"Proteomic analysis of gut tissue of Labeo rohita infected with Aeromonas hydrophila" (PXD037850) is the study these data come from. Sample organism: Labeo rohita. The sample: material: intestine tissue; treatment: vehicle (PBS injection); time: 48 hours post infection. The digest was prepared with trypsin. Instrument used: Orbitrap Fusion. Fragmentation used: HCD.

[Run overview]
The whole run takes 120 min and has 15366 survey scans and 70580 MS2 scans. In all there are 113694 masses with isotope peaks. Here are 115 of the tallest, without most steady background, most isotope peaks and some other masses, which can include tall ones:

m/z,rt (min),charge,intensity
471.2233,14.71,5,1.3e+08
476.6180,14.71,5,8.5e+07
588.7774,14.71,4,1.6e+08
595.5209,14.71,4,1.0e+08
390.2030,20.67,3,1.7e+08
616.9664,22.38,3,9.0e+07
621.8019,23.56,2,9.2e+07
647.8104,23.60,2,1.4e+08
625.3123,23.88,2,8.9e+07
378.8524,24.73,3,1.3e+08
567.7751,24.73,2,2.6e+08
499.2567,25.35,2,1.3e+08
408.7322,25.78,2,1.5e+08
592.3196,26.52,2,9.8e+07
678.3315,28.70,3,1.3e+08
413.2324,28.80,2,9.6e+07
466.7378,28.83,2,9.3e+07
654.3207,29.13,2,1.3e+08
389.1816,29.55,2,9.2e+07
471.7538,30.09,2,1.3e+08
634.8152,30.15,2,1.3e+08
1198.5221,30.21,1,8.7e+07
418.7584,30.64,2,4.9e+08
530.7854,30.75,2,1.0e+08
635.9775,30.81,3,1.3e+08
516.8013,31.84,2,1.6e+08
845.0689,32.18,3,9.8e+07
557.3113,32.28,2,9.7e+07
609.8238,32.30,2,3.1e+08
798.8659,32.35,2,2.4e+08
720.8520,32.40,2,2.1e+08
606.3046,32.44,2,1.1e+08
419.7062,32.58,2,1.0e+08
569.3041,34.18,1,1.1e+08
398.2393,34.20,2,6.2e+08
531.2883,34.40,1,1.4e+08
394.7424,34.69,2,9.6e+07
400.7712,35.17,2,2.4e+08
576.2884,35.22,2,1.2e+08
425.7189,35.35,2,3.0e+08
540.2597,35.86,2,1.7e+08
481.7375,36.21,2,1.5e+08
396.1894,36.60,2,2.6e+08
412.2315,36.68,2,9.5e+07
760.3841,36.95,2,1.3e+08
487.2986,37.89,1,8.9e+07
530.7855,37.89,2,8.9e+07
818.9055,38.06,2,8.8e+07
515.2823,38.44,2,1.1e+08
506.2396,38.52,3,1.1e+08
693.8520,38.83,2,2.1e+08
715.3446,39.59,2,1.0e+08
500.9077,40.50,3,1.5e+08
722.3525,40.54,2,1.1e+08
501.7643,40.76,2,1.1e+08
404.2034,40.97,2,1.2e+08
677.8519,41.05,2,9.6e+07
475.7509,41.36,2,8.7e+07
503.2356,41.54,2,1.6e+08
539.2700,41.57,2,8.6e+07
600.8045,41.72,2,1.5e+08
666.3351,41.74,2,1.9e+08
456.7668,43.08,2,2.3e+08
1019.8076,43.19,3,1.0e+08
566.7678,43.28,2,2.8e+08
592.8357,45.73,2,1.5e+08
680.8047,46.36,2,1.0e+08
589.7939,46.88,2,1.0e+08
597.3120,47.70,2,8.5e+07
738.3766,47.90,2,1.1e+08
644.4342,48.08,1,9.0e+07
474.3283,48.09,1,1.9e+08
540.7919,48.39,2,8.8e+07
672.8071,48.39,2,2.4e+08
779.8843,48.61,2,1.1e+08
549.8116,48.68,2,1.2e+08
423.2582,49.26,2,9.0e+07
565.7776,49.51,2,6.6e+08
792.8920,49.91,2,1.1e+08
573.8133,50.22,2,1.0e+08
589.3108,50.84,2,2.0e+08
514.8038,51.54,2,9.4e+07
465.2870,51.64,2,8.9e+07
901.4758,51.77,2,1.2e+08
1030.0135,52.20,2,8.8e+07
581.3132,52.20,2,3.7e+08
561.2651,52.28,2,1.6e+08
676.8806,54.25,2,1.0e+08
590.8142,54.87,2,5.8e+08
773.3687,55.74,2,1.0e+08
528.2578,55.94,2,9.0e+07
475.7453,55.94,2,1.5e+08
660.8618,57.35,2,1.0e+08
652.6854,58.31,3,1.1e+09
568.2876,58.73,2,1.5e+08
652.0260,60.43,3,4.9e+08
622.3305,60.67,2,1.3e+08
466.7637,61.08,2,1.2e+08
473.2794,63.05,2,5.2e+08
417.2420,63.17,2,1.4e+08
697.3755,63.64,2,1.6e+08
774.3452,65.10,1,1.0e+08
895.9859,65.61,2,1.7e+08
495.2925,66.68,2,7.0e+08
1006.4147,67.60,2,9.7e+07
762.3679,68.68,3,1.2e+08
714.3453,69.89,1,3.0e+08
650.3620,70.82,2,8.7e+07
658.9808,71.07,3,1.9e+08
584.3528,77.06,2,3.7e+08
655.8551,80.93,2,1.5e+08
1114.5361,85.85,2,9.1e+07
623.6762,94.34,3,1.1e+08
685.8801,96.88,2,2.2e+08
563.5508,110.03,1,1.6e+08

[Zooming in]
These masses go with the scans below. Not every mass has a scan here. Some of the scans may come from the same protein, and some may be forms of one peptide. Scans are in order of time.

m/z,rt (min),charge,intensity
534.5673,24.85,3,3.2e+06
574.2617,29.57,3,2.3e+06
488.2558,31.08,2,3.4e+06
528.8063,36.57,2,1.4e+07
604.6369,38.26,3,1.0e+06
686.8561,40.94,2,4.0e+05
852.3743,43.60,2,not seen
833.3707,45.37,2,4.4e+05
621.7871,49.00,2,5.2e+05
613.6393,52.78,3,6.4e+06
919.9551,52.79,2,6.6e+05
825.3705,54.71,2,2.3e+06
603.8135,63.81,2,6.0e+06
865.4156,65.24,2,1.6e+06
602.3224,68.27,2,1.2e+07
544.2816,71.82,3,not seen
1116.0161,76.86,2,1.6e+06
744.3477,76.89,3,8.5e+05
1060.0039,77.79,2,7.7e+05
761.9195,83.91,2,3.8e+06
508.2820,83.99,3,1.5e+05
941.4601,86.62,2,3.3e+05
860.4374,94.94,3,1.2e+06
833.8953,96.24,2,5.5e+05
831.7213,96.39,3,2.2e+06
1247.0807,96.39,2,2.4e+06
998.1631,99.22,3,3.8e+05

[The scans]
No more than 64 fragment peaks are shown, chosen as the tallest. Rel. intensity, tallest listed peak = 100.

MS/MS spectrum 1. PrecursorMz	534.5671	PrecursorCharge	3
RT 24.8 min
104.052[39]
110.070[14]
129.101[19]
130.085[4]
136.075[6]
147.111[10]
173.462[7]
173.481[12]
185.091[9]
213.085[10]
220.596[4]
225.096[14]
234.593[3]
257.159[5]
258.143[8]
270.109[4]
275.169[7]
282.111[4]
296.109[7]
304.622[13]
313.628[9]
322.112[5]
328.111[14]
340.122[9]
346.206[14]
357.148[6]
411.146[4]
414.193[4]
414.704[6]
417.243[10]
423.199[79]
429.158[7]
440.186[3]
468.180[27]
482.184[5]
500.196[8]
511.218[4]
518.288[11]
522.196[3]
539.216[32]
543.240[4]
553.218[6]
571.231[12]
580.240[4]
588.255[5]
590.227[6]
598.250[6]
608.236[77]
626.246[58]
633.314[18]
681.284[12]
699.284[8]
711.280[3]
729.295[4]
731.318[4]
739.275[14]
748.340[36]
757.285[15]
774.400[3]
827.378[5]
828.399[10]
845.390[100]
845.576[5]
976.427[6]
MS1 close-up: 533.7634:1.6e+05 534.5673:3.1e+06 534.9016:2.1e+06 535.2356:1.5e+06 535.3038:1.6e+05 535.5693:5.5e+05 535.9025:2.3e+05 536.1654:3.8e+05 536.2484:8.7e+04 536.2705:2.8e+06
Candidate: HSDQASMPDDTAAQK [0.99]
Source protein: Myosin-9 (H4Q32_027725, A0ABQ8MVL2)
Peak identities:
104.052  immonium M
110.070  immonium H
129.101  y1-H2O
130.085  y1-NH3
147.111  y1
185.091  int. PD-CO
213.085  int. PD
225.096  b2
234.593  b4^2
257.159  y2-H2O
258.143  y2-NH3
270.109  b5^2
275.169  y2
304.622  b6-H2O^2
313.628  b6^2
322.112  b3-H2O
328.111  int. PDD
340.122  b3
346.206  y3
414.193  y8-H2O^2
417.243  y4
423.199  y8^2
429.158  int. PDDT
440.186  a4
468.180  b4
500.196  int. PDDTA
511.218  a5
518.288  y5
539.216  b5
571.231  int. PDDTAA
598.250  a6
608.236  b6-H2O
626.246  b6
633.314  y6
729.295  a7
731.318  y7-NH3
739.275  b7-H2O
748.340  y7
757.285  b7
827.378  y8-H2O
845.390  y8
976.427  y9

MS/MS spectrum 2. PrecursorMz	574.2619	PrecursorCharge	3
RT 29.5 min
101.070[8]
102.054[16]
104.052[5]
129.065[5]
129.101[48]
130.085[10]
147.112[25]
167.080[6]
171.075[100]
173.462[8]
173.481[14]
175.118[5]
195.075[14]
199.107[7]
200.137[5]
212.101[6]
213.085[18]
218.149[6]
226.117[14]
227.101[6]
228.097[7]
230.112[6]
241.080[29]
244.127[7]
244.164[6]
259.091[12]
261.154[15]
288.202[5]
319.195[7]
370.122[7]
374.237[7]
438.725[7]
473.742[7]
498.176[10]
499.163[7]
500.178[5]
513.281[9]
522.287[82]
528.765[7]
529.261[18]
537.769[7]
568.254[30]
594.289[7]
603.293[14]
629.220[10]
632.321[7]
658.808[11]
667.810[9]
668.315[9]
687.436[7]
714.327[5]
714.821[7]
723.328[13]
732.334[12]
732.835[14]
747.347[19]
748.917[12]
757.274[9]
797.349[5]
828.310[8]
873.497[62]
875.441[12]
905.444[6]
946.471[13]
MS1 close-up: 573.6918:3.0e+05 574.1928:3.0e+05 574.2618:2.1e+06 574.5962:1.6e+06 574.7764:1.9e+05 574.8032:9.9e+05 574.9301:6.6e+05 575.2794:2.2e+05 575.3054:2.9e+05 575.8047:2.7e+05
Candidate: QEEEMQAKDEELNK [0.99]
Source protein: Myosin-9 (H4Q32_027725, A0ABQ8MVL2)
Peak identities:
101.070  a1
102.054  immonium E
104.052  immonium M
129.101  y1-H2O
130.085  y1-NH3
147.112  y1
230.112  a2
241.080  b2-NH3
244.127  y2-NH3
261.154  y2
370.122  b3-NH3
374.237  y3
473.742  y8^2
498.176  b4-H2O
499.163  b4-NH3
528.765  y9-H2O^2
529.261  y9-NH3^2
537.769  y9^2
568.254  precursor-H2O^3
594.289  y10-H2O^2
603.293  y10^2
629.220  b5-H2O
632.321  y5
658.808  y11-H2O^2
667.810  y11^2
668.315  y11^2 iso1
723.328  y12-H2O^2
732.334  y12^2
732.835  y12^2 iso1
747.347  y6
757.274  b6-H2O
828.310  b7-H2O
875.441  y7
946.471  y8

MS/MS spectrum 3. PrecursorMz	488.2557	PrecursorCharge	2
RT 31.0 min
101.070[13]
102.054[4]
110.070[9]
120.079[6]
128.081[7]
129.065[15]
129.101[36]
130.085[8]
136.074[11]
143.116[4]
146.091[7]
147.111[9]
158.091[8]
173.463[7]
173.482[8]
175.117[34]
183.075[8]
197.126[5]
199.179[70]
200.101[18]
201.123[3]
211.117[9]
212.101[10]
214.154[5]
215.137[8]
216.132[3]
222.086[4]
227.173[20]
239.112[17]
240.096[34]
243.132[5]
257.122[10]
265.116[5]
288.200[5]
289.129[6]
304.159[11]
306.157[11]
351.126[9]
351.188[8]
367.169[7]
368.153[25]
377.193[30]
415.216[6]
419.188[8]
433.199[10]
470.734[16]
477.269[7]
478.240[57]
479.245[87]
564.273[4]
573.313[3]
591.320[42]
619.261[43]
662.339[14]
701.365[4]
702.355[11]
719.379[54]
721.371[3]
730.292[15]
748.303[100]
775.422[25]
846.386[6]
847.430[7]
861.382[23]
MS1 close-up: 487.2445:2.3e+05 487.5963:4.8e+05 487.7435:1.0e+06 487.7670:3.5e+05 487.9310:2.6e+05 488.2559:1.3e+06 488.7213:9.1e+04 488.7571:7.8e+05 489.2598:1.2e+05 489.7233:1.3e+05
Candidate: QQQLTAMR [0.99]
Source protein: Myosin-9 (H4Q32_027725, A0ABQ8MVL2)
Peak identities:
101.070  a1
158.091  y1-NH3
175.117  y1
197.126  int. LT-H2O
215.137  int. LT
239.112  b2-H2O
240.096  b2-NH3
257.122  b2
289.129  y2-NH3
306.157  y2
351.188  y6-H2O^2
367.169  b3-H2O
368.153  b3-NH3
377.193  y3
415.216  y7-H2O^2
478.240  y4
479.245  precursor-H2O^2
573.313  y5-H2O
591.320  y5
701.365  y6-H2O
702.355  y6-NH3
719.379  y6
847.430  y7
Looks chimeric with: LLEGEEER [z=2] - b2 227.173, y2 304.159, y3 433.199, y5 619.261, y6 748.303, y7 861.382

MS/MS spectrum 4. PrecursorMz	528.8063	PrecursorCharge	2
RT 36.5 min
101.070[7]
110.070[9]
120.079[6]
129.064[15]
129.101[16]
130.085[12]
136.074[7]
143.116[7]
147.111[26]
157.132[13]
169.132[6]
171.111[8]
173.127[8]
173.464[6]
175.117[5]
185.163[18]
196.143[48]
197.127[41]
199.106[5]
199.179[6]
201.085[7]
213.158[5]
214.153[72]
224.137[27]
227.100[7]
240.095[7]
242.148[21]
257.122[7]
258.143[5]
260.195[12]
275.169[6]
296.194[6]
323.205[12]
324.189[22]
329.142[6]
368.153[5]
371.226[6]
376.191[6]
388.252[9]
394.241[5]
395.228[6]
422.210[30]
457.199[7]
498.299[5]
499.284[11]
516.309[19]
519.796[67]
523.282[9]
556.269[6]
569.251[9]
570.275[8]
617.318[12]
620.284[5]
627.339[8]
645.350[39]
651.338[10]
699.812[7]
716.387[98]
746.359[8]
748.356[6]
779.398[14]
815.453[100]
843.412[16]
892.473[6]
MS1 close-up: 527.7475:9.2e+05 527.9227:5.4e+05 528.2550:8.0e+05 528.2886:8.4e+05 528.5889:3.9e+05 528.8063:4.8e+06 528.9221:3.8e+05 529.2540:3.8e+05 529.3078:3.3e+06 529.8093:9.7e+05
Candidate: QIVAEQQLK [0.99]
Source protein: Myosin-9 (H4Q32_027725, A0ABQ8MVL2)
Peak identities:
101.070  a1
129.101  y1-H2O
130.085  y1-NH3
143.116  int. VA-CO
147.111  y1
171.111  int. VA
185.163  int. IV-CO
201.085  int. AE
213.158  int. IV
214.153  a2
224.137  b2-H2O
242.148  b2
257.122  int. QQ
260.195  y2
323.205  b3-H2O
324.189  b3-NH3
329.142  int. AEQ
371.226  y3-NH3
388.252  y3
394.241  b4-H2O
395.228  b4-NH3
457.199  int. AEQQ
498.299  y4-H2O
499.284  y4-NH3
516.309  y4
519.796  precursor-H2O^2
523.282  b5-H2O
627.339  y5-H2O
645.350  y5
651.338  b6-H2O
716.387  y6
779.398  b7-H2O
815.453  y7
892.473  b8-H2O

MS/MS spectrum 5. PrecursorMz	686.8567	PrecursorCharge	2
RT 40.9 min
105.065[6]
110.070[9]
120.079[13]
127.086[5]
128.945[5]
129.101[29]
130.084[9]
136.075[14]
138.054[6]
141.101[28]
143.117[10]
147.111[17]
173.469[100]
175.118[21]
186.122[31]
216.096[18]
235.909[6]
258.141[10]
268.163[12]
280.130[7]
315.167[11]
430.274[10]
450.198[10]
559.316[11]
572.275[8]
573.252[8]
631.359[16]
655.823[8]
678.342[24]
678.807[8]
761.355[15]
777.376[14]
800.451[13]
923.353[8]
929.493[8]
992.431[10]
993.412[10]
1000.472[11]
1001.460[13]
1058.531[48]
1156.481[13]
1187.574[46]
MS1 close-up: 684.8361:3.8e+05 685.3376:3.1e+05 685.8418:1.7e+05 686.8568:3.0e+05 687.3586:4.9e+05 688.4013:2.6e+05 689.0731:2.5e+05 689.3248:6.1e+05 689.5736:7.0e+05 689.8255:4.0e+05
Candidate: [Carbamidomethyl]-KEEELQEALAR [0.75]; or K[Carbamidomethyl]EEELQEALAR [0.15]
Positional isomers that this scan does not fully resolve.
Source protein: Myosin-9 (H4Q32_027725, A0ABQ8MVL2)
Peak identities for the first candidate:
175.118  y1
186.122  b1
315.167  b2
430.274  y4
559.316  y5
573.252  b4
678.342  precursor-NH3^2
800.451  y7
929.493  y8
1058.531  y9
1187.574  y10

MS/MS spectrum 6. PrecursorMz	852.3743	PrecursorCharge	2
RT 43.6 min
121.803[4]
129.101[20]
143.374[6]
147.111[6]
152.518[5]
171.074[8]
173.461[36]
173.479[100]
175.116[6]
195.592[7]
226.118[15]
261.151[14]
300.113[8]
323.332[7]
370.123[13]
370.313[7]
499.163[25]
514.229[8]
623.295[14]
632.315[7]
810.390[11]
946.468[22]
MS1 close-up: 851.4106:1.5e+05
Compared with scan 2, this peptide measures about 17.03 Da lighter. Shared peaks include scan 2's y1, y2, y5 and y8.
Candidate: [Gln->pyro-Glu]-QEEEMQAKDEELNK [0.90]
Source protein: Myosin-9 (H4Q32_027725, A0ABQ8MVL2)
Peak identities:
129.101  y1-H2O
147.111  y1
261.151  y2
370.123  b3
499.163  b4
632.315  y5
946.468  y8

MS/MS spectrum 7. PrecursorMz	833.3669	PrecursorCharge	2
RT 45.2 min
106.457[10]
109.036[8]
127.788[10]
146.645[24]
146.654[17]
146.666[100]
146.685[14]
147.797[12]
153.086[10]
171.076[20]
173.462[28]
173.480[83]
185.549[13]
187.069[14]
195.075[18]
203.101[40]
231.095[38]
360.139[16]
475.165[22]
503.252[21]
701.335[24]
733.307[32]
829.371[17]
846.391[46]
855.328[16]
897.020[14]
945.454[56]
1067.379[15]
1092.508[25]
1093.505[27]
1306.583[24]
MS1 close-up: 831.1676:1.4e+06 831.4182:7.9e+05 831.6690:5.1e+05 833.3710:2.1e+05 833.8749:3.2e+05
Candidate: TEEDVM[Oxidation]VLDDQNNK [0.99]
Source protein: Myosin-9 (H4Q32_027725, A0ABQ8MVL2)
Peak identities:
203.101  a2
231.095  b2
360.139  b3
475.165  b4
503.252  y4
733.307  y6
829.371  y7-NH3
846.391  y7
945.454  y8
1092.508  y9
1093.505  y9 iso1
1306.583  y11

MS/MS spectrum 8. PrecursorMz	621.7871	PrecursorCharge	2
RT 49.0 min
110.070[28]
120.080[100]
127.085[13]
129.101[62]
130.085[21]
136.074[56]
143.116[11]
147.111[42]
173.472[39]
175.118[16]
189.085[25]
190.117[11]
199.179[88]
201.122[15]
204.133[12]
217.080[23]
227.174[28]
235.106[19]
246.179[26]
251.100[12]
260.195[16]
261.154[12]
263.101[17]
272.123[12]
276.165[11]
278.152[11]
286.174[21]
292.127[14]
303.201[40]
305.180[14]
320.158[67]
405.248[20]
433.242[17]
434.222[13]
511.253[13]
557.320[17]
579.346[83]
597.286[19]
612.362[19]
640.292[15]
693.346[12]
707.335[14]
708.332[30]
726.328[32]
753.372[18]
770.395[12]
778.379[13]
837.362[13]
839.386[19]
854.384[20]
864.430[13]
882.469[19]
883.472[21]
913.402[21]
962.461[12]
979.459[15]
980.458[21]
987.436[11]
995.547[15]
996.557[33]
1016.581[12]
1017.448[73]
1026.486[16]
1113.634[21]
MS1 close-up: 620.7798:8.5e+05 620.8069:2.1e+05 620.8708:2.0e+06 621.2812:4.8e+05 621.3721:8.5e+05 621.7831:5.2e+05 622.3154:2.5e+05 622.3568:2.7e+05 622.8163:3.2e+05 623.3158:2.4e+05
Candidate: SELC[Carbamidomethyl]LESYNK [0.99]
Source protein: Myosin-9 (H4Q32_027725, A0ABQ8MVL2)
Peak identities:
129.101  y1-H2O
130.085  y1-NH3
136.074  immonium Y
147.111  y1
189.085  a2
217.080  b2
261.154  y2
511.253  y4
640.292  y5
753.372  y6
913.402  y7
1026.486  y8
Looks chimeric with: LIYQEYETGK [z=2] - y2 204.133, b2 227.174, y3 305.180, y4 434.222, y5 597.286, y6 726.328, y7 854.384, y8 1017.448

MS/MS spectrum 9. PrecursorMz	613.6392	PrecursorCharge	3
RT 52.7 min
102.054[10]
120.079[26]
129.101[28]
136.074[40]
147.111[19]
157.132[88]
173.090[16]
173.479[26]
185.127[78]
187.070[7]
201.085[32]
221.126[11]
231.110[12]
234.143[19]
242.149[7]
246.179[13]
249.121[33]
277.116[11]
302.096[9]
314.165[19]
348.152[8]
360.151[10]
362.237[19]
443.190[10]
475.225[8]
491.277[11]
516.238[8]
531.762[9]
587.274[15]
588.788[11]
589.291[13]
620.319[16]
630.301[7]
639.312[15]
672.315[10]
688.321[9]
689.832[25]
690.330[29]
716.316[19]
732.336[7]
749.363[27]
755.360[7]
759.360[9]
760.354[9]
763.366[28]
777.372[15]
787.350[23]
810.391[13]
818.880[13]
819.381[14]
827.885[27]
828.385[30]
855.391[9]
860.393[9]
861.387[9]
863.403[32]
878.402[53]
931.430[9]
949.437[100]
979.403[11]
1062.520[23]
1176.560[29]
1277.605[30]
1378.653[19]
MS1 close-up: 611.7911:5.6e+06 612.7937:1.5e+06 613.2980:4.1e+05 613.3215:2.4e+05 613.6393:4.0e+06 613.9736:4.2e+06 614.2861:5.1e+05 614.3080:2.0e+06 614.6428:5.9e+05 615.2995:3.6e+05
Candidate: IAEFTTNLAEEEEKSK [0.99]
Source protein: Myosin-9 (H4Q32_027725, A0ABQ8MVL2)
Peak identities:
102.054  immonium E
120.079  immonium F
129.101  y1-H2O
147.111  y1
157.132  a2
173.090  int. AE-CO
185.127  b2
201.085  int. AE
221.126  int. FT-CO
231.110  int. FT-H2O
234.143  y2
249.121  int. FT
277.116  int. EF
314.165  b3
348.152  int. AEF
362.237  y3
475.225  y8^2
491.277  y4
531.762  y9^2
588.788  y10^2
589.291  y10^2 iso1
620.319  y5
630.301  y11-H2O^2
639.312  y11^2
689.832  y12^2
690.330  y12^2 iso1
732.336  y6-NH3
749.363  y6
759.360  b7-H2O
763.366  y13^2
777.372  b7
818.880  y14-H2O^2
819.381  y14-NH3^2
827.885  y14^2
828.385  y14^2 iso1
860.393  y7-H2O
863.403  y15^2
878.402  y7
931.430  y8-H2O
949.437  y8
1062.520  y9
1176.560  y10
1277.605  y11
1378.653  y12

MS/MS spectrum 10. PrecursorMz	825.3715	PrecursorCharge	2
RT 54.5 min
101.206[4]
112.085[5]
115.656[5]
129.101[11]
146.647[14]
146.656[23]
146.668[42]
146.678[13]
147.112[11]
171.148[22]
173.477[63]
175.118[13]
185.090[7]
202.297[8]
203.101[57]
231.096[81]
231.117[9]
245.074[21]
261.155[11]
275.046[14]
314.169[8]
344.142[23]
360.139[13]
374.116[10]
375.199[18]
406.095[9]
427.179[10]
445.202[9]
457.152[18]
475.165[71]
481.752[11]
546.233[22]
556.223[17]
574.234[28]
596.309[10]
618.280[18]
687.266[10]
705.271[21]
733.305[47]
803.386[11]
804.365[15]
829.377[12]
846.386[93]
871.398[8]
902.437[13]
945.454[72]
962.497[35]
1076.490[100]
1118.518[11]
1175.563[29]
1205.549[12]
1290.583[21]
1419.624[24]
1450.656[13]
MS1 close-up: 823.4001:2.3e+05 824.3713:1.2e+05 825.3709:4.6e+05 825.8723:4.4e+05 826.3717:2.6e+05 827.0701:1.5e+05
Against scan 7, the neutral mass is about 15.99 Da lighter. Recurring here: scan 7's b2, b3, b4, y6, y7 and y8. Shifted by that mass: that scan's y11 to 1290.583.
Candidate: TEEDVMVLDDQNNK [0.99]
Source protein: Myosin-9 (H4Q32_027725, A0ABQ8MVL2)
Peak identities:
129.101  y1-H2O
147.112  y1
203.101  a2
231.096  b2
245.074  int. ED
261.155  y2
344.142  int. EDV
360.139  b3
374.116  int. EED
375.199  y3
457.152  b4-H2O
475.165  b4
546.233  a5
556.223  b5-H2O
574.234  b5
618.280  y5
687.266  b6-H2O
705.271  b6
733.305  y6
829.377  y7-NH3
846.386  y7
945.454  y8
1076.490  y9
1175.563  y10
1290.583  y11
1419.624  y12
Looks chimeric with: VVDESSEVEQIEER [z=2] - y1 175.118, b3 314.169, y6 803.386, y9 1118.518, y10 1205.549

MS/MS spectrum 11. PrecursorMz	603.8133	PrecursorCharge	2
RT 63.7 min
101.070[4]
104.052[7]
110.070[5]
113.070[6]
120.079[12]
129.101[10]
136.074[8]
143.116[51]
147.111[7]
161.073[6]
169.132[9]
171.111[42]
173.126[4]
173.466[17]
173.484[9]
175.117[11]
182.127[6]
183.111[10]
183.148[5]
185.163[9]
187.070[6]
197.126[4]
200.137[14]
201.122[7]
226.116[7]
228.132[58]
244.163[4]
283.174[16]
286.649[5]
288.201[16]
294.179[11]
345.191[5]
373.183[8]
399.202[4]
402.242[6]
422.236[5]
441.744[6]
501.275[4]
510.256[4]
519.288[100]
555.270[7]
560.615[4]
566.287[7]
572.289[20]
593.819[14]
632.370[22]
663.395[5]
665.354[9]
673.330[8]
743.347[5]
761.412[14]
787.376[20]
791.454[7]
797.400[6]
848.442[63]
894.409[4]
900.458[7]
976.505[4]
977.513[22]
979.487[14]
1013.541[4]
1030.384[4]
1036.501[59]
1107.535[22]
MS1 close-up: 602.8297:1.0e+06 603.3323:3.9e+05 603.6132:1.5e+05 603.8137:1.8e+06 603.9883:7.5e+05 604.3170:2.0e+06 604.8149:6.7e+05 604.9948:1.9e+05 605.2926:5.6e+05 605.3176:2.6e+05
Candidate: VAGMSELPGAFK [0.99]
Source protein: Myosin-9 (H4Q32_027725, A0ABQ8MVL2)
Peak identities:
104.052  immonium M
120.079  immonium F
129.101  y1-H2O
143.116  a2
147.111  y1
171.111  b2
200.137  a3
226.116  int. PGA
228.132  b3
294.179  y2
373.183  int. PGAF
422.236  y4
519.288  y5
632.370  y6
761.412  y7
848.442  y8
979.487  y9
1036.501  y10
1107.535  y11

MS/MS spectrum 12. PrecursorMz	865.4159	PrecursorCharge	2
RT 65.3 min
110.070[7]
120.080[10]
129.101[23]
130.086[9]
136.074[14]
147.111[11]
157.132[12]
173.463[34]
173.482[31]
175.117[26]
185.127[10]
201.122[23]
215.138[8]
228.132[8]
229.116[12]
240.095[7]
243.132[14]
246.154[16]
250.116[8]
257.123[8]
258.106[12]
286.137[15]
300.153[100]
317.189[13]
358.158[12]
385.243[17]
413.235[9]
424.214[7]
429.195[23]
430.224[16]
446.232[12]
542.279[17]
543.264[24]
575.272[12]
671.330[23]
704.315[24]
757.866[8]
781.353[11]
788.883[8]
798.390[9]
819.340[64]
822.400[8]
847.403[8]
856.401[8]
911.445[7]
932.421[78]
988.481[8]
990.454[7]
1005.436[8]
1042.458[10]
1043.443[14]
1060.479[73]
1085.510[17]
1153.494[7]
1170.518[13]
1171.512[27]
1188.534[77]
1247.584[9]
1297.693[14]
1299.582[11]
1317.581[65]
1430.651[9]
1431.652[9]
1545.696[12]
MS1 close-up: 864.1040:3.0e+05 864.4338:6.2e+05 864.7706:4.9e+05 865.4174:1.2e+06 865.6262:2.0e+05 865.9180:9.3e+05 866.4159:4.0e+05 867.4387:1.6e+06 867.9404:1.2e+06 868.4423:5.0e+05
Candidate: IADLEQQLDEEEAAR [0.99]
Source protein: Myosin-9 (H4Q32_027725, A0ABQ8MVL2)
Peak identities:
157.132  a2
175.117  y1
185.127  b2
201.122  int. DL-CO
215.138  int. LE-CO
229.116  int. DL
240.095  int. EQ-H2O
243.132  int. LE
246.154  y2
257.123  int. QQ
258.106  int. EQ
300.153  b3
317.189  y3
358.158  int. DLE
385.243  a4
413.235  b4
429.195  int. ADLE
446.232  y4
542.279  b5
575.272  y5
704.315  y6
798.390  b7
819.340  y7
856.401  precursor-H2O^2
932.421  y8
1060.479  y9
1170.518  y10-H2O
1171.512  y10-NH3
1188.534  y10
1317.581  y11
1430.651  y12
1431.652  y12 iso1
1545.696  y13

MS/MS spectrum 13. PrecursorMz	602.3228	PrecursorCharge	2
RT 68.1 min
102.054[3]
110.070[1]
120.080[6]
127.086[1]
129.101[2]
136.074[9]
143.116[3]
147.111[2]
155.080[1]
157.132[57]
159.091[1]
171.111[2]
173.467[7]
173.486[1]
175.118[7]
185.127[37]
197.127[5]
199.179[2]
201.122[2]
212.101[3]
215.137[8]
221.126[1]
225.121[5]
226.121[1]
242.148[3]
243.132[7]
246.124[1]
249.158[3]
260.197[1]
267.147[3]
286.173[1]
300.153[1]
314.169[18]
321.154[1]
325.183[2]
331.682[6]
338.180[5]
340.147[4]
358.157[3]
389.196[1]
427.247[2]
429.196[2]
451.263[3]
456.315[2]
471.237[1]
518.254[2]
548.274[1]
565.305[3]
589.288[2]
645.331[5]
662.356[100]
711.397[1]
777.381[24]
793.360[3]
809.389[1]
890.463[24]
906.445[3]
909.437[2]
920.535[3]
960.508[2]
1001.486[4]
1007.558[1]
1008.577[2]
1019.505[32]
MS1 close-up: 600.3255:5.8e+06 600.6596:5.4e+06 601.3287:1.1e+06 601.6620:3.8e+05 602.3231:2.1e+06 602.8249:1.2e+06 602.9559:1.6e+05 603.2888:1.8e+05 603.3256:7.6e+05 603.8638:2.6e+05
Candidate: ALELDPNLYR [0.99]
Source protein: Myosin-9 (H4Q32_027725, A0ABQ8MVL2)
Peak identities:
102.054  immonium E
136.074  immonium Y
157.132  a2
175.118  y1
185.127  b2
212.101  int. PN
215.137  int. LE-CO
225.121  int. LE-H2O
243.132  int. LE
286.173  a3
314.169  b3
321.154  y2-NH3
325.183  int. PNL
331.682  y5^2
338.180  y2
340.147  int. ELD-H2O
358.157  int. ELD
389.196  y6^2
427.247  b4
451.263  y3
548.274  y4-NH3
565.305  y4
645.331  y5-NH3
662.356  y5
777.381  y6
890.463  y7
1019.505  y8

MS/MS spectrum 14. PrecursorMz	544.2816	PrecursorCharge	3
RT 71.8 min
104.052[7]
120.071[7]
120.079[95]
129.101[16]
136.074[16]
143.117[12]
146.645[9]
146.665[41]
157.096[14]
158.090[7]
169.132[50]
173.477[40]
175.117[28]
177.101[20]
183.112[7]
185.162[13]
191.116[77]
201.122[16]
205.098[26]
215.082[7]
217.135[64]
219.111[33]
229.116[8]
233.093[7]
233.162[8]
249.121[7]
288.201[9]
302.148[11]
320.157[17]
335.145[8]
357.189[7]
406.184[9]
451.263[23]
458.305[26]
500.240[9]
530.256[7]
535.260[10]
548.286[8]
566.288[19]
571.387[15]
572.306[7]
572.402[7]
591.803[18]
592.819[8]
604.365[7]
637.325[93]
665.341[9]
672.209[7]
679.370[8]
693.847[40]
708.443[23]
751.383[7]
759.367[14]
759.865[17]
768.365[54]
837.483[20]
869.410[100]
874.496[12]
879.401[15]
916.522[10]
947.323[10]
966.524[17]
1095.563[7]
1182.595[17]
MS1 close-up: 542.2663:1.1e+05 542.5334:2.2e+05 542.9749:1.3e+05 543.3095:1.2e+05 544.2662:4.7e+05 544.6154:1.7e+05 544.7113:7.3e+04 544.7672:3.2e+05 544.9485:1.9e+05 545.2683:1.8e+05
Candidate: IMGFSEEEHIGLLR [0.99]
Source protein: Myosin-9 (H4Q32_027725, A0ABQ8MVL2)
Peak identities:
104.052  immonium M
120.079  immonium F
158.090  y1-NH3
175.117  y1
217.135  a2
288.201  y2
302.148  b3
458.305  y4
548.286  y9^2
571.387  y5
591.803  y10^2
665.341  y11^2
693.847  y12^2
708.443  y6
759.367  y13^2
759.865  y13^2 iso1
837.483  y7
966.524  y8
1095.563  y9
1182.595  y10
Looks chimeric with: AFTMADYLR [z=2] - b2 219.111, b3 320.157, y3 451.263, y4 566.288, y5 637.325, y6 768.365, y7 869.410

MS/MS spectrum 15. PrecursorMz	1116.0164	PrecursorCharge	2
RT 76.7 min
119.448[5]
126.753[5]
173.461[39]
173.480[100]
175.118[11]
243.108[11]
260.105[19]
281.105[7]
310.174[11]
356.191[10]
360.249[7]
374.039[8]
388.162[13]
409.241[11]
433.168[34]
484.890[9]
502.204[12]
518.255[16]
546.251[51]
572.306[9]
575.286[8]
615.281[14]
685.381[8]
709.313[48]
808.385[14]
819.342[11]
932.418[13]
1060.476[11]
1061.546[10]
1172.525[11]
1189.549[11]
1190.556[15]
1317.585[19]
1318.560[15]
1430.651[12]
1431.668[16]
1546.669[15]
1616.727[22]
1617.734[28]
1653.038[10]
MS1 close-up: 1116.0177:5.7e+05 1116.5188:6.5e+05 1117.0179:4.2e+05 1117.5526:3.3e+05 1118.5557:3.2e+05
Against scan 12, this peptide measures about 501.20 Da heavier. Recurring here: scan 12's y1, y7, y8, y9, y11 and y12.
Candidate: MQQNIADLEQQLDEEEAAR [0.99]
Source protein: Myosin-9 (H4Q32_027725, A0ABQ8MVL2)
Peak identities:
175.118  y1
260.105  b2
356.191  int. QNI
388.162  b3
502.204  b4
615.281  b5
819.342  y7
932.418  y8
1060.476  y9
1317.585  y11
1430.651  y12
1616.727  y14
1617.734  y14 iso1

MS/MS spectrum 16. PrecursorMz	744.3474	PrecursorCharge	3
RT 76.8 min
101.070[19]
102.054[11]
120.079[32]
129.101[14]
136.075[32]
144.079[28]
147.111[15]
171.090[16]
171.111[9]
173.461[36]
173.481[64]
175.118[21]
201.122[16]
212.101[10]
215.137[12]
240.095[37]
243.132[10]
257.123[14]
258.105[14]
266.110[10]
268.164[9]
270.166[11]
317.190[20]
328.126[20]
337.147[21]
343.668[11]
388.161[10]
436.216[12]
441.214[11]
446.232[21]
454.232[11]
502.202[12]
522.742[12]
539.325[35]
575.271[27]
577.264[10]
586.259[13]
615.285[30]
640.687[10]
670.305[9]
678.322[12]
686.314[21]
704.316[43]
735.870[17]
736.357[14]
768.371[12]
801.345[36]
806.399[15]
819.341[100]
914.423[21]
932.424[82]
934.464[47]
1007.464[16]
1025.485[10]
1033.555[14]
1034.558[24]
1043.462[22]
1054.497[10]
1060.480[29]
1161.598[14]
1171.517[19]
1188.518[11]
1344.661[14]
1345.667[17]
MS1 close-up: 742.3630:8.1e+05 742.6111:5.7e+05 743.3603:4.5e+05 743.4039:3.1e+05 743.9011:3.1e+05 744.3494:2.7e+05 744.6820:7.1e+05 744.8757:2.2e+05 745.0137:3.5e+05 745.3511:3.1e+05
Same neutral mass as scan 15, in a different charge state and at about the same time. Recurring here: scan 15's b3, b4, b5, y1, y7, y8 and y9.
Candidate: MQQNIADLEQQLDEEEAAR [0.99]
Source protein: Myosin-9 (H4Q32_027725, A0ABQ8MVL2)
Peak identities:
101.070  immonium Q
102.054  immonium E
175.118  y1
317.190  y3
388.161  b3
446.232  y4
502.202  b4
575.271  y5
586.259  y10-NH3^2
615.285  b5
686.314  b6
704.316  y6
801.345  b7
819.341  y7
914.423  b8
932.424  y8
1043.462  b9
1060.480  y9
1171.517  y10-NH3

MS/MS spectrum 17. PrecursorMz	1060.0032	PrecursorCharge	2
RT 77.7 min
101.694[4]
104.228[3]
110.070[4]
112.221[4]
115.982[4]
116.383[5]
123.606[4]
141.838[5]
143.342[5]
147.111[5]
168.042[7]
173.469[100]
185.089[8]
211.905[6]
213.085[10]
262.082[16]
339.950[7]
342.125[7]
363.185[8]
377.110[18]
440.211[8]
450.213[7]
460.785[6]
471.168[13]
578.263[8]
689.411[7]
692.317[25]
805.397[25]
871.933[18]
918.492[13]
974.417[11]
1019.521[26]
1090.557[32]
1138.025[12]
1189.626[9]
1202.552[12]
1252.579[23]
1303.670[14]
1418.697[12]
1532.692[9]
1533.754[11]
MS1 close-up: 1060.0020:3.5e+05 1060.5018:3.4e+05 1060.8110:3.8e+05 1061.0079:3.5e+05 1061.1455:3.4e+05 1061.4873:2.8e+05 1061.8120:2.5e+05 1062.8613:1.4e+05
Candidate: NM[Oxidation]DPLNDNVATLLNQSTDK [0.99]
Source protein: Myosin-9 (H4Q32_027725, A0ABQ8MVL2)
Peak identities:
147.111  y1
185.089  int. DP-CO
213.085  int. DP
262.082  b2
363.185  y3
377.110  b3
440.211  int. DPLN
450.213  y4
578.263  y5
692.317  y6
805.397  y7
871.933  y16^2
918.492  y8
1019.521  y9
1090.557  y10
1189.626  y11
1303.670  y12
1418.697  y13

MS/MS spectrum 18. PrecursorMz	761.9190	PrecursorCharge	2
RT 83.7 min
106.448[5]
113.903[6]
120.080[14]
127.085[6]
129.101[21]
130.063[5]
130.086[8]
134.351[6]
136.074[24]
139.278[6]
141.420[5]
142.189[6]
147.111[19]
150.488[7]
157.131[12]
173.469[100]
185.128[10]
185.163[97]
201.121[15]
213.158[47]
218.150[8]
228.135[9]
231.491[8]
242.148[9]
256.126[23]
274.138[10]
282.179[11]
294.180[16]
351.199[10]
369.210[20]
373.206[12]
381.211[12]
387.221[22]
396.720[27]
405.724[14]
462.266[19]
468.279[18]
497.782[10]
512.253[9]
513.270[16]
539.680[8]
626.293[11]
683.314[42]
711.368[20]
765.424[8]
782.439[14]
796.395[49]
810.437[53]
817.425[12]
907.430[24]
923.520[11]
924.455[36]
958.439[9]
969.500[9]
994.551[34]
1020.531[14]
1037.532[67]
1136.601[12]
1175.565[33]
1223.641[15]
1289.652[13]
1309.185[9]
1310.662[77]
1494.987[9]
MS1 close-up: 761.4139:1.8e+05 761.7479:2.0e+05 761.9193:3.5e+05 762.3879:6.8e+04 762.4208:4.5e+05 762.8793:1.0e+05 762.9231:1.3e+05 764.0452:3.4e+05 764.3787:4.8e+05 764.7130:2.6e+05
Candidate: VISSVLQLGNMSFK [0.99]
Source protein: Myosin-9 (H4Q32_027725, A0ABQ8MVL2)
Peak identities:
120.080  immonium F
129.101  y1-H2O
130.086  y1-NH3
147.111  y1
185.163  a2
201.121  int. IS
213.158  b2
242.148  int. LQ
256.126  int. SSV-H2O
274.138  int. SSV
282.179  b3-H2O
294.180  y2
369.210  b4-H2O
381.211  y3
387.221  b4
468.279  b5-H2O
512.253  y4
626.293  y5
683.314  y6
796.395  y7
907.430  y8-NH3
924.455  y8
994.551  b10-NH3
1037.532  y9
1136.601  y10
1223.641  y11
1310.662  y12
Looks chimeric with: RAEGVPTVIAIGSDVDEEILAK [z=3] - y2 218.150, b7 711.368, b8 810.437, y7 817.425, b9 923.520, y11 1175.565

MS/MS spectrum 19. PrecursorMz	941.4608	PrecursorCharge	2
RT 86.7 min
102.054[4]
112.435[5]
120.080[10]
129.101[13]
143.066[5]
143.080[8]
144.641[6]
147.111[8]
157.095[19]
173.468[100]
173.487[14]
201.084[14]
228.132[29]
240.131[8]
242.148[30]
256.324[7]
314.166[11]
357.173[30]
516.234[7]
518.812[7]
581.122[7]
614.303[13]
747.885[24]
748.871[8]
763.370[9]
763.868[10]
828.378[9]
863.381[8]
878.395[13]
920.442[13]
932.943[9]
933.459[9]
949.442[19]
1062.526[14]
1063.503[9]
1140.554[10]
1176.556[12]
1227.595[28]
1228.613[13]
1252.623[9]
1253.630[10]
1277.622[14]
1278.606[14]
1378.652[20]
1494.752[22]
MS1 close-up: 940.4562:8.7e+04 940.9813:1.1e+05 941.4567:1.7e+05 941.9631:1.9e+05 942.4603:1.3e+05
Relative to scan 9, the neutral mass is about 43.01 Da heavier. The peaks in common include scan 9's y1, y7, y8, y9, y10, y11, y12 and y13^2. Moved by the same mass: scan 9's b2 to 228.132, b3 to 357.173.
Candidate: [Carbamyl]-IAEFTTNLAEEEEKSK [0.85]
Source protein: Myosin-9 (H4Q32_027725, A0ABQ8MVL2)
Peak identities:
102.054  immonium E
120.080  immonium F
129.101  a1
147.111  y1
157.095  b1
228.132  b2
314.166  int. LAE
357.173  b3
763.370  y13^2
763.868  y13^2 iso1
878.395  y7
932.943  precursor-NH3^2
933.459  b8
949.442  y8
1062.526  y9
1176.556  y10
1277.622  y11
1378.652  y12

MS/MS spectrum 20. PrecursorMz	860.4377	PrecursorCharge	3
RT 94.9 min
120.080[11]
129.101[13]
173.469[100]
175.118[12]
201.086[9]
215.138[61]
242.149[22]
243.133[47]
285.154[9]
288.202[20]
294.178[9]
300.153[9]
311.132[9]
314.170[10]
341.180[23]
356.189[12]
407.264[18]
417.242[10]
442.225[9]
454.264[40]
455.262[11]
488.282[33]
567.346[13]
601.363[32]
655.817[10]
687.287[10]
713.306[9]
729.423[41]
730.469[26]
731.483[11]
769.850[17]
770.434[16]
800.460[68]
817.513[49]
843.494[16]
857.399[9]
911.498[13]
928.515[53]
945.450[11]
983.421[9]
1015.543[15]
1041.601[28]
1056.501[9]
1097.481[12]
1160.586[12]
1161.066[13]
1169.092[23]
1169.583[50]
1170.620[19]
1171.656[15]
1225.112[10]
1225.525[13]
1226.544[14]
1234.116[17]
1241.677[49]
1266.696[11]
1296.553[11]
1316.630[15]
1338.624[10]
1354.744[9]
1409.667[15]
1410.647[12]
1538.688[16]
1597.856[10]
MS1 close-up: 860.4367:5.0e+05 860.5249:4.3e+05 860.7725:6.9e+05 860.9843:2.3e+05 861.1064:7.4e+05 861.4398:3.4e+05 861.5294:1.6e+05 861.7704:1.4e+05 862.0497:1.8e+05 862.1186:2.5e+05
Candidate: LEGDSTELHDQIAELQAQIAELR [0.99]
Source protein: Myosin-9 (H4Q32_027725, A0ABQ8MVL2)
Peak identities:
175.118  y1
201.086  int. AE
215.138  a2
242.149  int. QI
243.133  b2
288.202  y2
300.153  b3
314.170  int. IAE
417.242  y3
442.225  int. QIAE
488.282  y4
601.363  y5
729.423  y6
769.850  b14^2
800.460  y7
911.498  y8-NH3
928.515  y8
1041.601  y9
1097.481  b10
1169.092  y21^2
1225.525  b11
1241.677  y11
1338.624  b12
1538.688  b14
1597.856  y14

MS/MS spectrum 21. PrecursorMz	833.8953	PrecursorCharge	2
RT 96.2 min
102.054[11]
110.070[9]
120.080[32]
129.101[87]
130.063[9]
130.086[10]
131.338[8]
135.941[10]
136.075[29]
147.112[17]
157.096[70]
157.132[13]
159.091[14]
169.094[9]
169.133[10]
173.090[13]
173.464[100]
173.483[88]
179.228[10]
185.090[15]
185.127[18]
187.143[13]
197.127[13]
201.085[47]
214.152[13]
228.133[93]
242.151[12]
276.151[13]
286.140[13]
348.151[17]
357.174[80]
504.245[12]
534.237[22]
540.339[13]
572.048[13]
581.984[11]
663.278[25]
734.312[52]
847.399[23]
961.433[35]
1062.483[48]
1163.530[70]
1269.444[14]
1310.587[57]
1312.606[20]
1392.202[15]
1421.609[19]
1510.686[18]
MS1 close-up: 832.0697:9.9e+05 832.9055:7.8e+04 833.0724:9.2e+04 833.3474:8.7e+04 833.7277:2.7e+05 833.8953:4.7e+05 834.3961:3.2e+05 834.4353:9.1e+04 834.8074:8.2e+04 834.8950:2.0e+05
Relative to scan 19, the neutral mass is about 215.13 Da lighter. Recurring here: that scan's b1, b2, b3 and y1. Moved by the same mass: that scan's y7 to 663.278 (y5 here), y8 to 734.312 (y6 here), y9 to 847.399 (y7 here), y10 to 961.433 (y8 here), y11 to 1062.483 (y9 here).
Candidate: [Carbamyl]-IAEFTTNLAEEEEK [0.85]
Source protein: Myosin-9 (H4Q32_027725, A0ABQ8MVL2)
Peak identities:
102.054  immonium E
120.080  immonium F
129.101  a1
130.086  y1-NH3
147.112  y1
157.096  b1
157.132  int. LA-CO
173.090  int. AE-CO
185.127  int. LA
201.085  int. AE
228.133  b2
276.151  y2
348.151  int. AEF
357.174  b3
504.245  b4
534.237  y4
663.278  y5
734.312  y6
847.399  y7
961.433  y8
1062.483  y9
1163.530  y10
1310.587  y11
1421.609  y12-H2O
1510.686  y13

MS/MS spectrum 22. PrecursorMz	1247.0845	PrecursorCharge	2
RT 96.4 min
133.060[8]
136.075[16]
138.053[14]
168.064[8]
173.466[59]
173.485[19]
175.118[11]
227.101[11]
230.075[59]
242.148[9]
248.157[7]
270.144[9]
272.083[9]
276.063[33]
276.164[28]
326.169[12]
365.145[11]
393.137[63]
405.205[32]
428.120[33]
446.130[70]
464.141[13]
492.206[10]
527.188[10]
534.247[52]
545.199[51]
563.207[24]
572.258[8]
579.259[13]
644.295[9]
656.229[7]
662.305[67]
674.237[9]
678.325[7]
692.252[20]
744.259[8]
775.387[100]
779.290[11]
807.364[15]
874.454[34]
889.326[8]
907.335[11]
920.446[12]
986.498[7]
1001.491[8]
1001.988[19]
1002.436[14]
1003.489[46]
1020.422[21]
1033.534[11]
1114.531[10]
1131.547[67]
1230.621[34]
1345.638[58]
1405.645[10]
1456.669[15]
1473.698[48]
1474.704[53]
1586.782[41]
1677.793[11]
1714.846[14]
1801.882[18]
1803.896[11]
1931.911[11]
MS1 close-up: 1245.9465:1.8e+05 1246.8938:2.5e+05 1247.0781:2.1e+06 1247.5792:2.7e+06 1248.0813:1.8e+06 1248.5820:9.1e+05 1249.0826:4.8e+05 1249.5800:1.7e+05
Candidate: DC[Carbamidomethyl]STVESQLQDVQEVLQEETR [0.90]
Source protein: a variant or close relative of Myosin-9 (H4Q32_027725, A0ABQ8MVL2)
Peak identities:
175.118  y1
242.148  int. QL
276.063  b2
276.164  y2
405.205  y3
446.130  b4-H2O
464.141  b4
534.247  y4
545.199  b5-H2O
563.207  b5
644.295  y5-H2O
662.305  y5
674.237  b6-H2O
692.252  b6
775.387  y6
874.454  y7
889.326  b8-H2O
907.335  b8
1003.489  y8
1020.422  b9
1114.531  y9-NH3
1131.547  y9
1230.621  y10
1345.638  y11
1456.669  y12-NH3
1473.698  y12
1474.704  y12 iso1
1586.782  y13
1714.846  y14
1801.882  y15
Looks chimeric with: DNYVPEVSALDQEIIEVDTDTK [z=2] - b2 230.075, y2 248.157, b3 393.137, b4 492.206, y5 579.259, y6 678.325, y7 807.364, y8 920.446, y9 1033.534

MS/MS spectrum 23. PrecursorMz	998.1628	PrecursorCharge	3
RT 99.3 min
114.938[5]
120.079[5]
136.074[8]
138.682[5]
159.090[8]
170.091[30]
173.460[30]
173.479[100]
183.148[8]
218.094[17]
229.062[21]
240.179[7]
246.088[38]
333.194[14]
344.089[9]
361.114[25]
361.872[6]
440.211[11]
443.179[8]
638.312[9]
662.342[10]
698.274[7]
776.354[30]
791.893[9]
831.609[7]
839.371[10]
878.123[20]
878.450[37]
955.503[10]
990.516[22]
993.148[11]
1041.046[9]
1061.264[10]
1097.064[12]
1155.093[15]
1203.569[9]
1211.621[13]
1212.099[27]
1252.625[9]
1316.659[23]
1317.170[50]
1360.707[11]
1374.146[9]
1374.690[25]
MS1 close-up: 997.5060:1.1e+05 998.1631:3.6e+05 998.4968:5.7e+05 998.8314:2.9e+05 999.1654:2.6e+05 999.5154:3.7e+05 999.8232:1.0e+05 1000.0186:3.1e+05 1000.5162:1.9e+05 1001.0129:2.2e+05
Candidate: NMDPLNDNVATLLNQSTDKFVSELWK [0.90]
Source protein: Myosin-9 (H4Q32_027725, A0ABQ8MVL2)
Peak identities:
120.079  immonium F
159.090  immonium W
218.094  a2
229.062  b2-NH3
246.088  b2
333.194  y2
344.089  b3-NH3
361.114  b3
440.211  int. DPLN
662.342  y5
878.123  y23^3
878.450  y23^3 iso1
990.516  y17^2
1097.064  y19^2
1211.621  y21^2
1252.625  y10
1316.659  y23^2
1317.170  y23^2 iso1

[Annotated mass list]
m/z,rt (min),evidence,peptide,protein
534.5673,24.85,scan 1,HSDQASMPDDTAAQK,Myosin-9 (A0ABQ8MVL2)
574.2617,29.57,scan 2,QEEEMQAKDEELNK,Myosin-9 (A0ABQ8MVL2)
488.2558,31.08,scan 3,QQQLTAMR,Myosin-9 (A0ABQ8MVL2)
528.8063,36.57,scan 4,QIVAEQQLK,Myosin-9 (A0ABQ8MVL2)
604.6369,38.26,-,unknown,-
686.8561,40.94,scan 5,[Carbamidomethyl]-KEEELQEALAR (site uncertain),Myosin-9 (A0ABQ8MVL2)
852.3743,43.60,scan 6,[Gln->pyro-Glu]-QEEEMQAKDEELNK,Myosin-9 (A0ABQ8MVL2)
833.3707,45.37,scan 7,TEEDVM[Oxidation]VLDDQNNK,Myosin-9 (A0ABQ8MVL2)
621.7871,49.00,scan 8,SELC[Carbamidomethyl]LESYNK,Myosin-9 (A0ABQ8MVL2)
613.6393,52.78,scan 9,IAEFTTNLAEEEEKSK,Myosin-9 (A0ABQ8MVL2)
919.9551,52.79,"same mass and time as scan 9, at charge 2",IAEFTTNLAEEEEKSK,Myosin-9 (A0ABQ8MVL2)
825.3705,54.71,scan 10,TEEDVMVLDDQNNK,Myosin-9 (A0ABQ8MVL2)
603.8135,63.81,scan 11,VAGMSELPGAFK,Myosin-9 (A0ABQ8MVL2)
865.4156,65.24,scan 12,IADLEQQLDEEEAAR,Myosin-9 (A0ABQ8MVL2)
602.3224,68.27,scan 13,ALELDPNLYR,Myosin-9 (A0ABQ8MVL2)
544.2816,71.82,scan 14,IMGFSEEEHIGLLR,Myosin-9 (A0ABQ8MVL2)
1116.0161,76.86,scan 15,MQQNIADLEQQLDEEEAAR,Myosin-9 (A0ABQ8MVL2)
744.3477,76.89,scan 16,MQQNIADLEQQLDEEEAAR,Myosin-9 (A0ABQ8MVL2)
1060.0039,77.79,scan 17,NM[Oxidation]DPLNDNVATLLNQSTDK,Myosin-9 (A0ABQ8MVL2)
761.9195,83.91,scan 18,VISSVLQLGNMSFK,Myosin-9 (A0ABQ8MVL2)
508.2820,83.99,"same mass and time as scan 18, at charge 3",VISSVLQLGNMSFK,Myosin-9 (A0ABQ8MVL2)
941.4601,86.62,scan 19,[Carbamyl]-IAEFTTNLAEEEEKSK,Myosin-9 (A0ABQ8MVL2)
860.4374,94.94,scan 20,LEGDSTELHDQIAELQAQIAELR,Myosin-9 (A0ABQ8MVL2)
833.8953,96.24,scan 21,[Carbamyl]-IAEFTTNLAEEEEK,Myosin-9 (A0ABQ8MVL2)
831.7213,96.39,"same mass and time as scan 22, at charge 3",DC[Carbamidomethyl]STVESQLQDVQEVLQEETR,a variant or close relative of Myosin-9 (A0ABQ8MVL2)
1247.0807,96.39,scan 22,DC[Carbamidomethyl]STVESQLQDVQEVLQEETR,a variant or close relative of Myosin-9 (A0ABQ8MVL2)
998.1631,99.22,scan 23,NMDPLNDNVATLLNQSTDKFVSELWK,Myosin-9 (A0ABQ8MVL2)

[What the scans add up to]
- Scans 1, 2, 3, 4, 5, 6, 7, 8, 9, 10, 11, 12, 13, 14, 15, 16, 17, 18, 19, 20, 21, 22 and 23: 19 peptides of Myosin-9 (H4Q32_027725, A0ABQ8MVL2) or of its close relatives.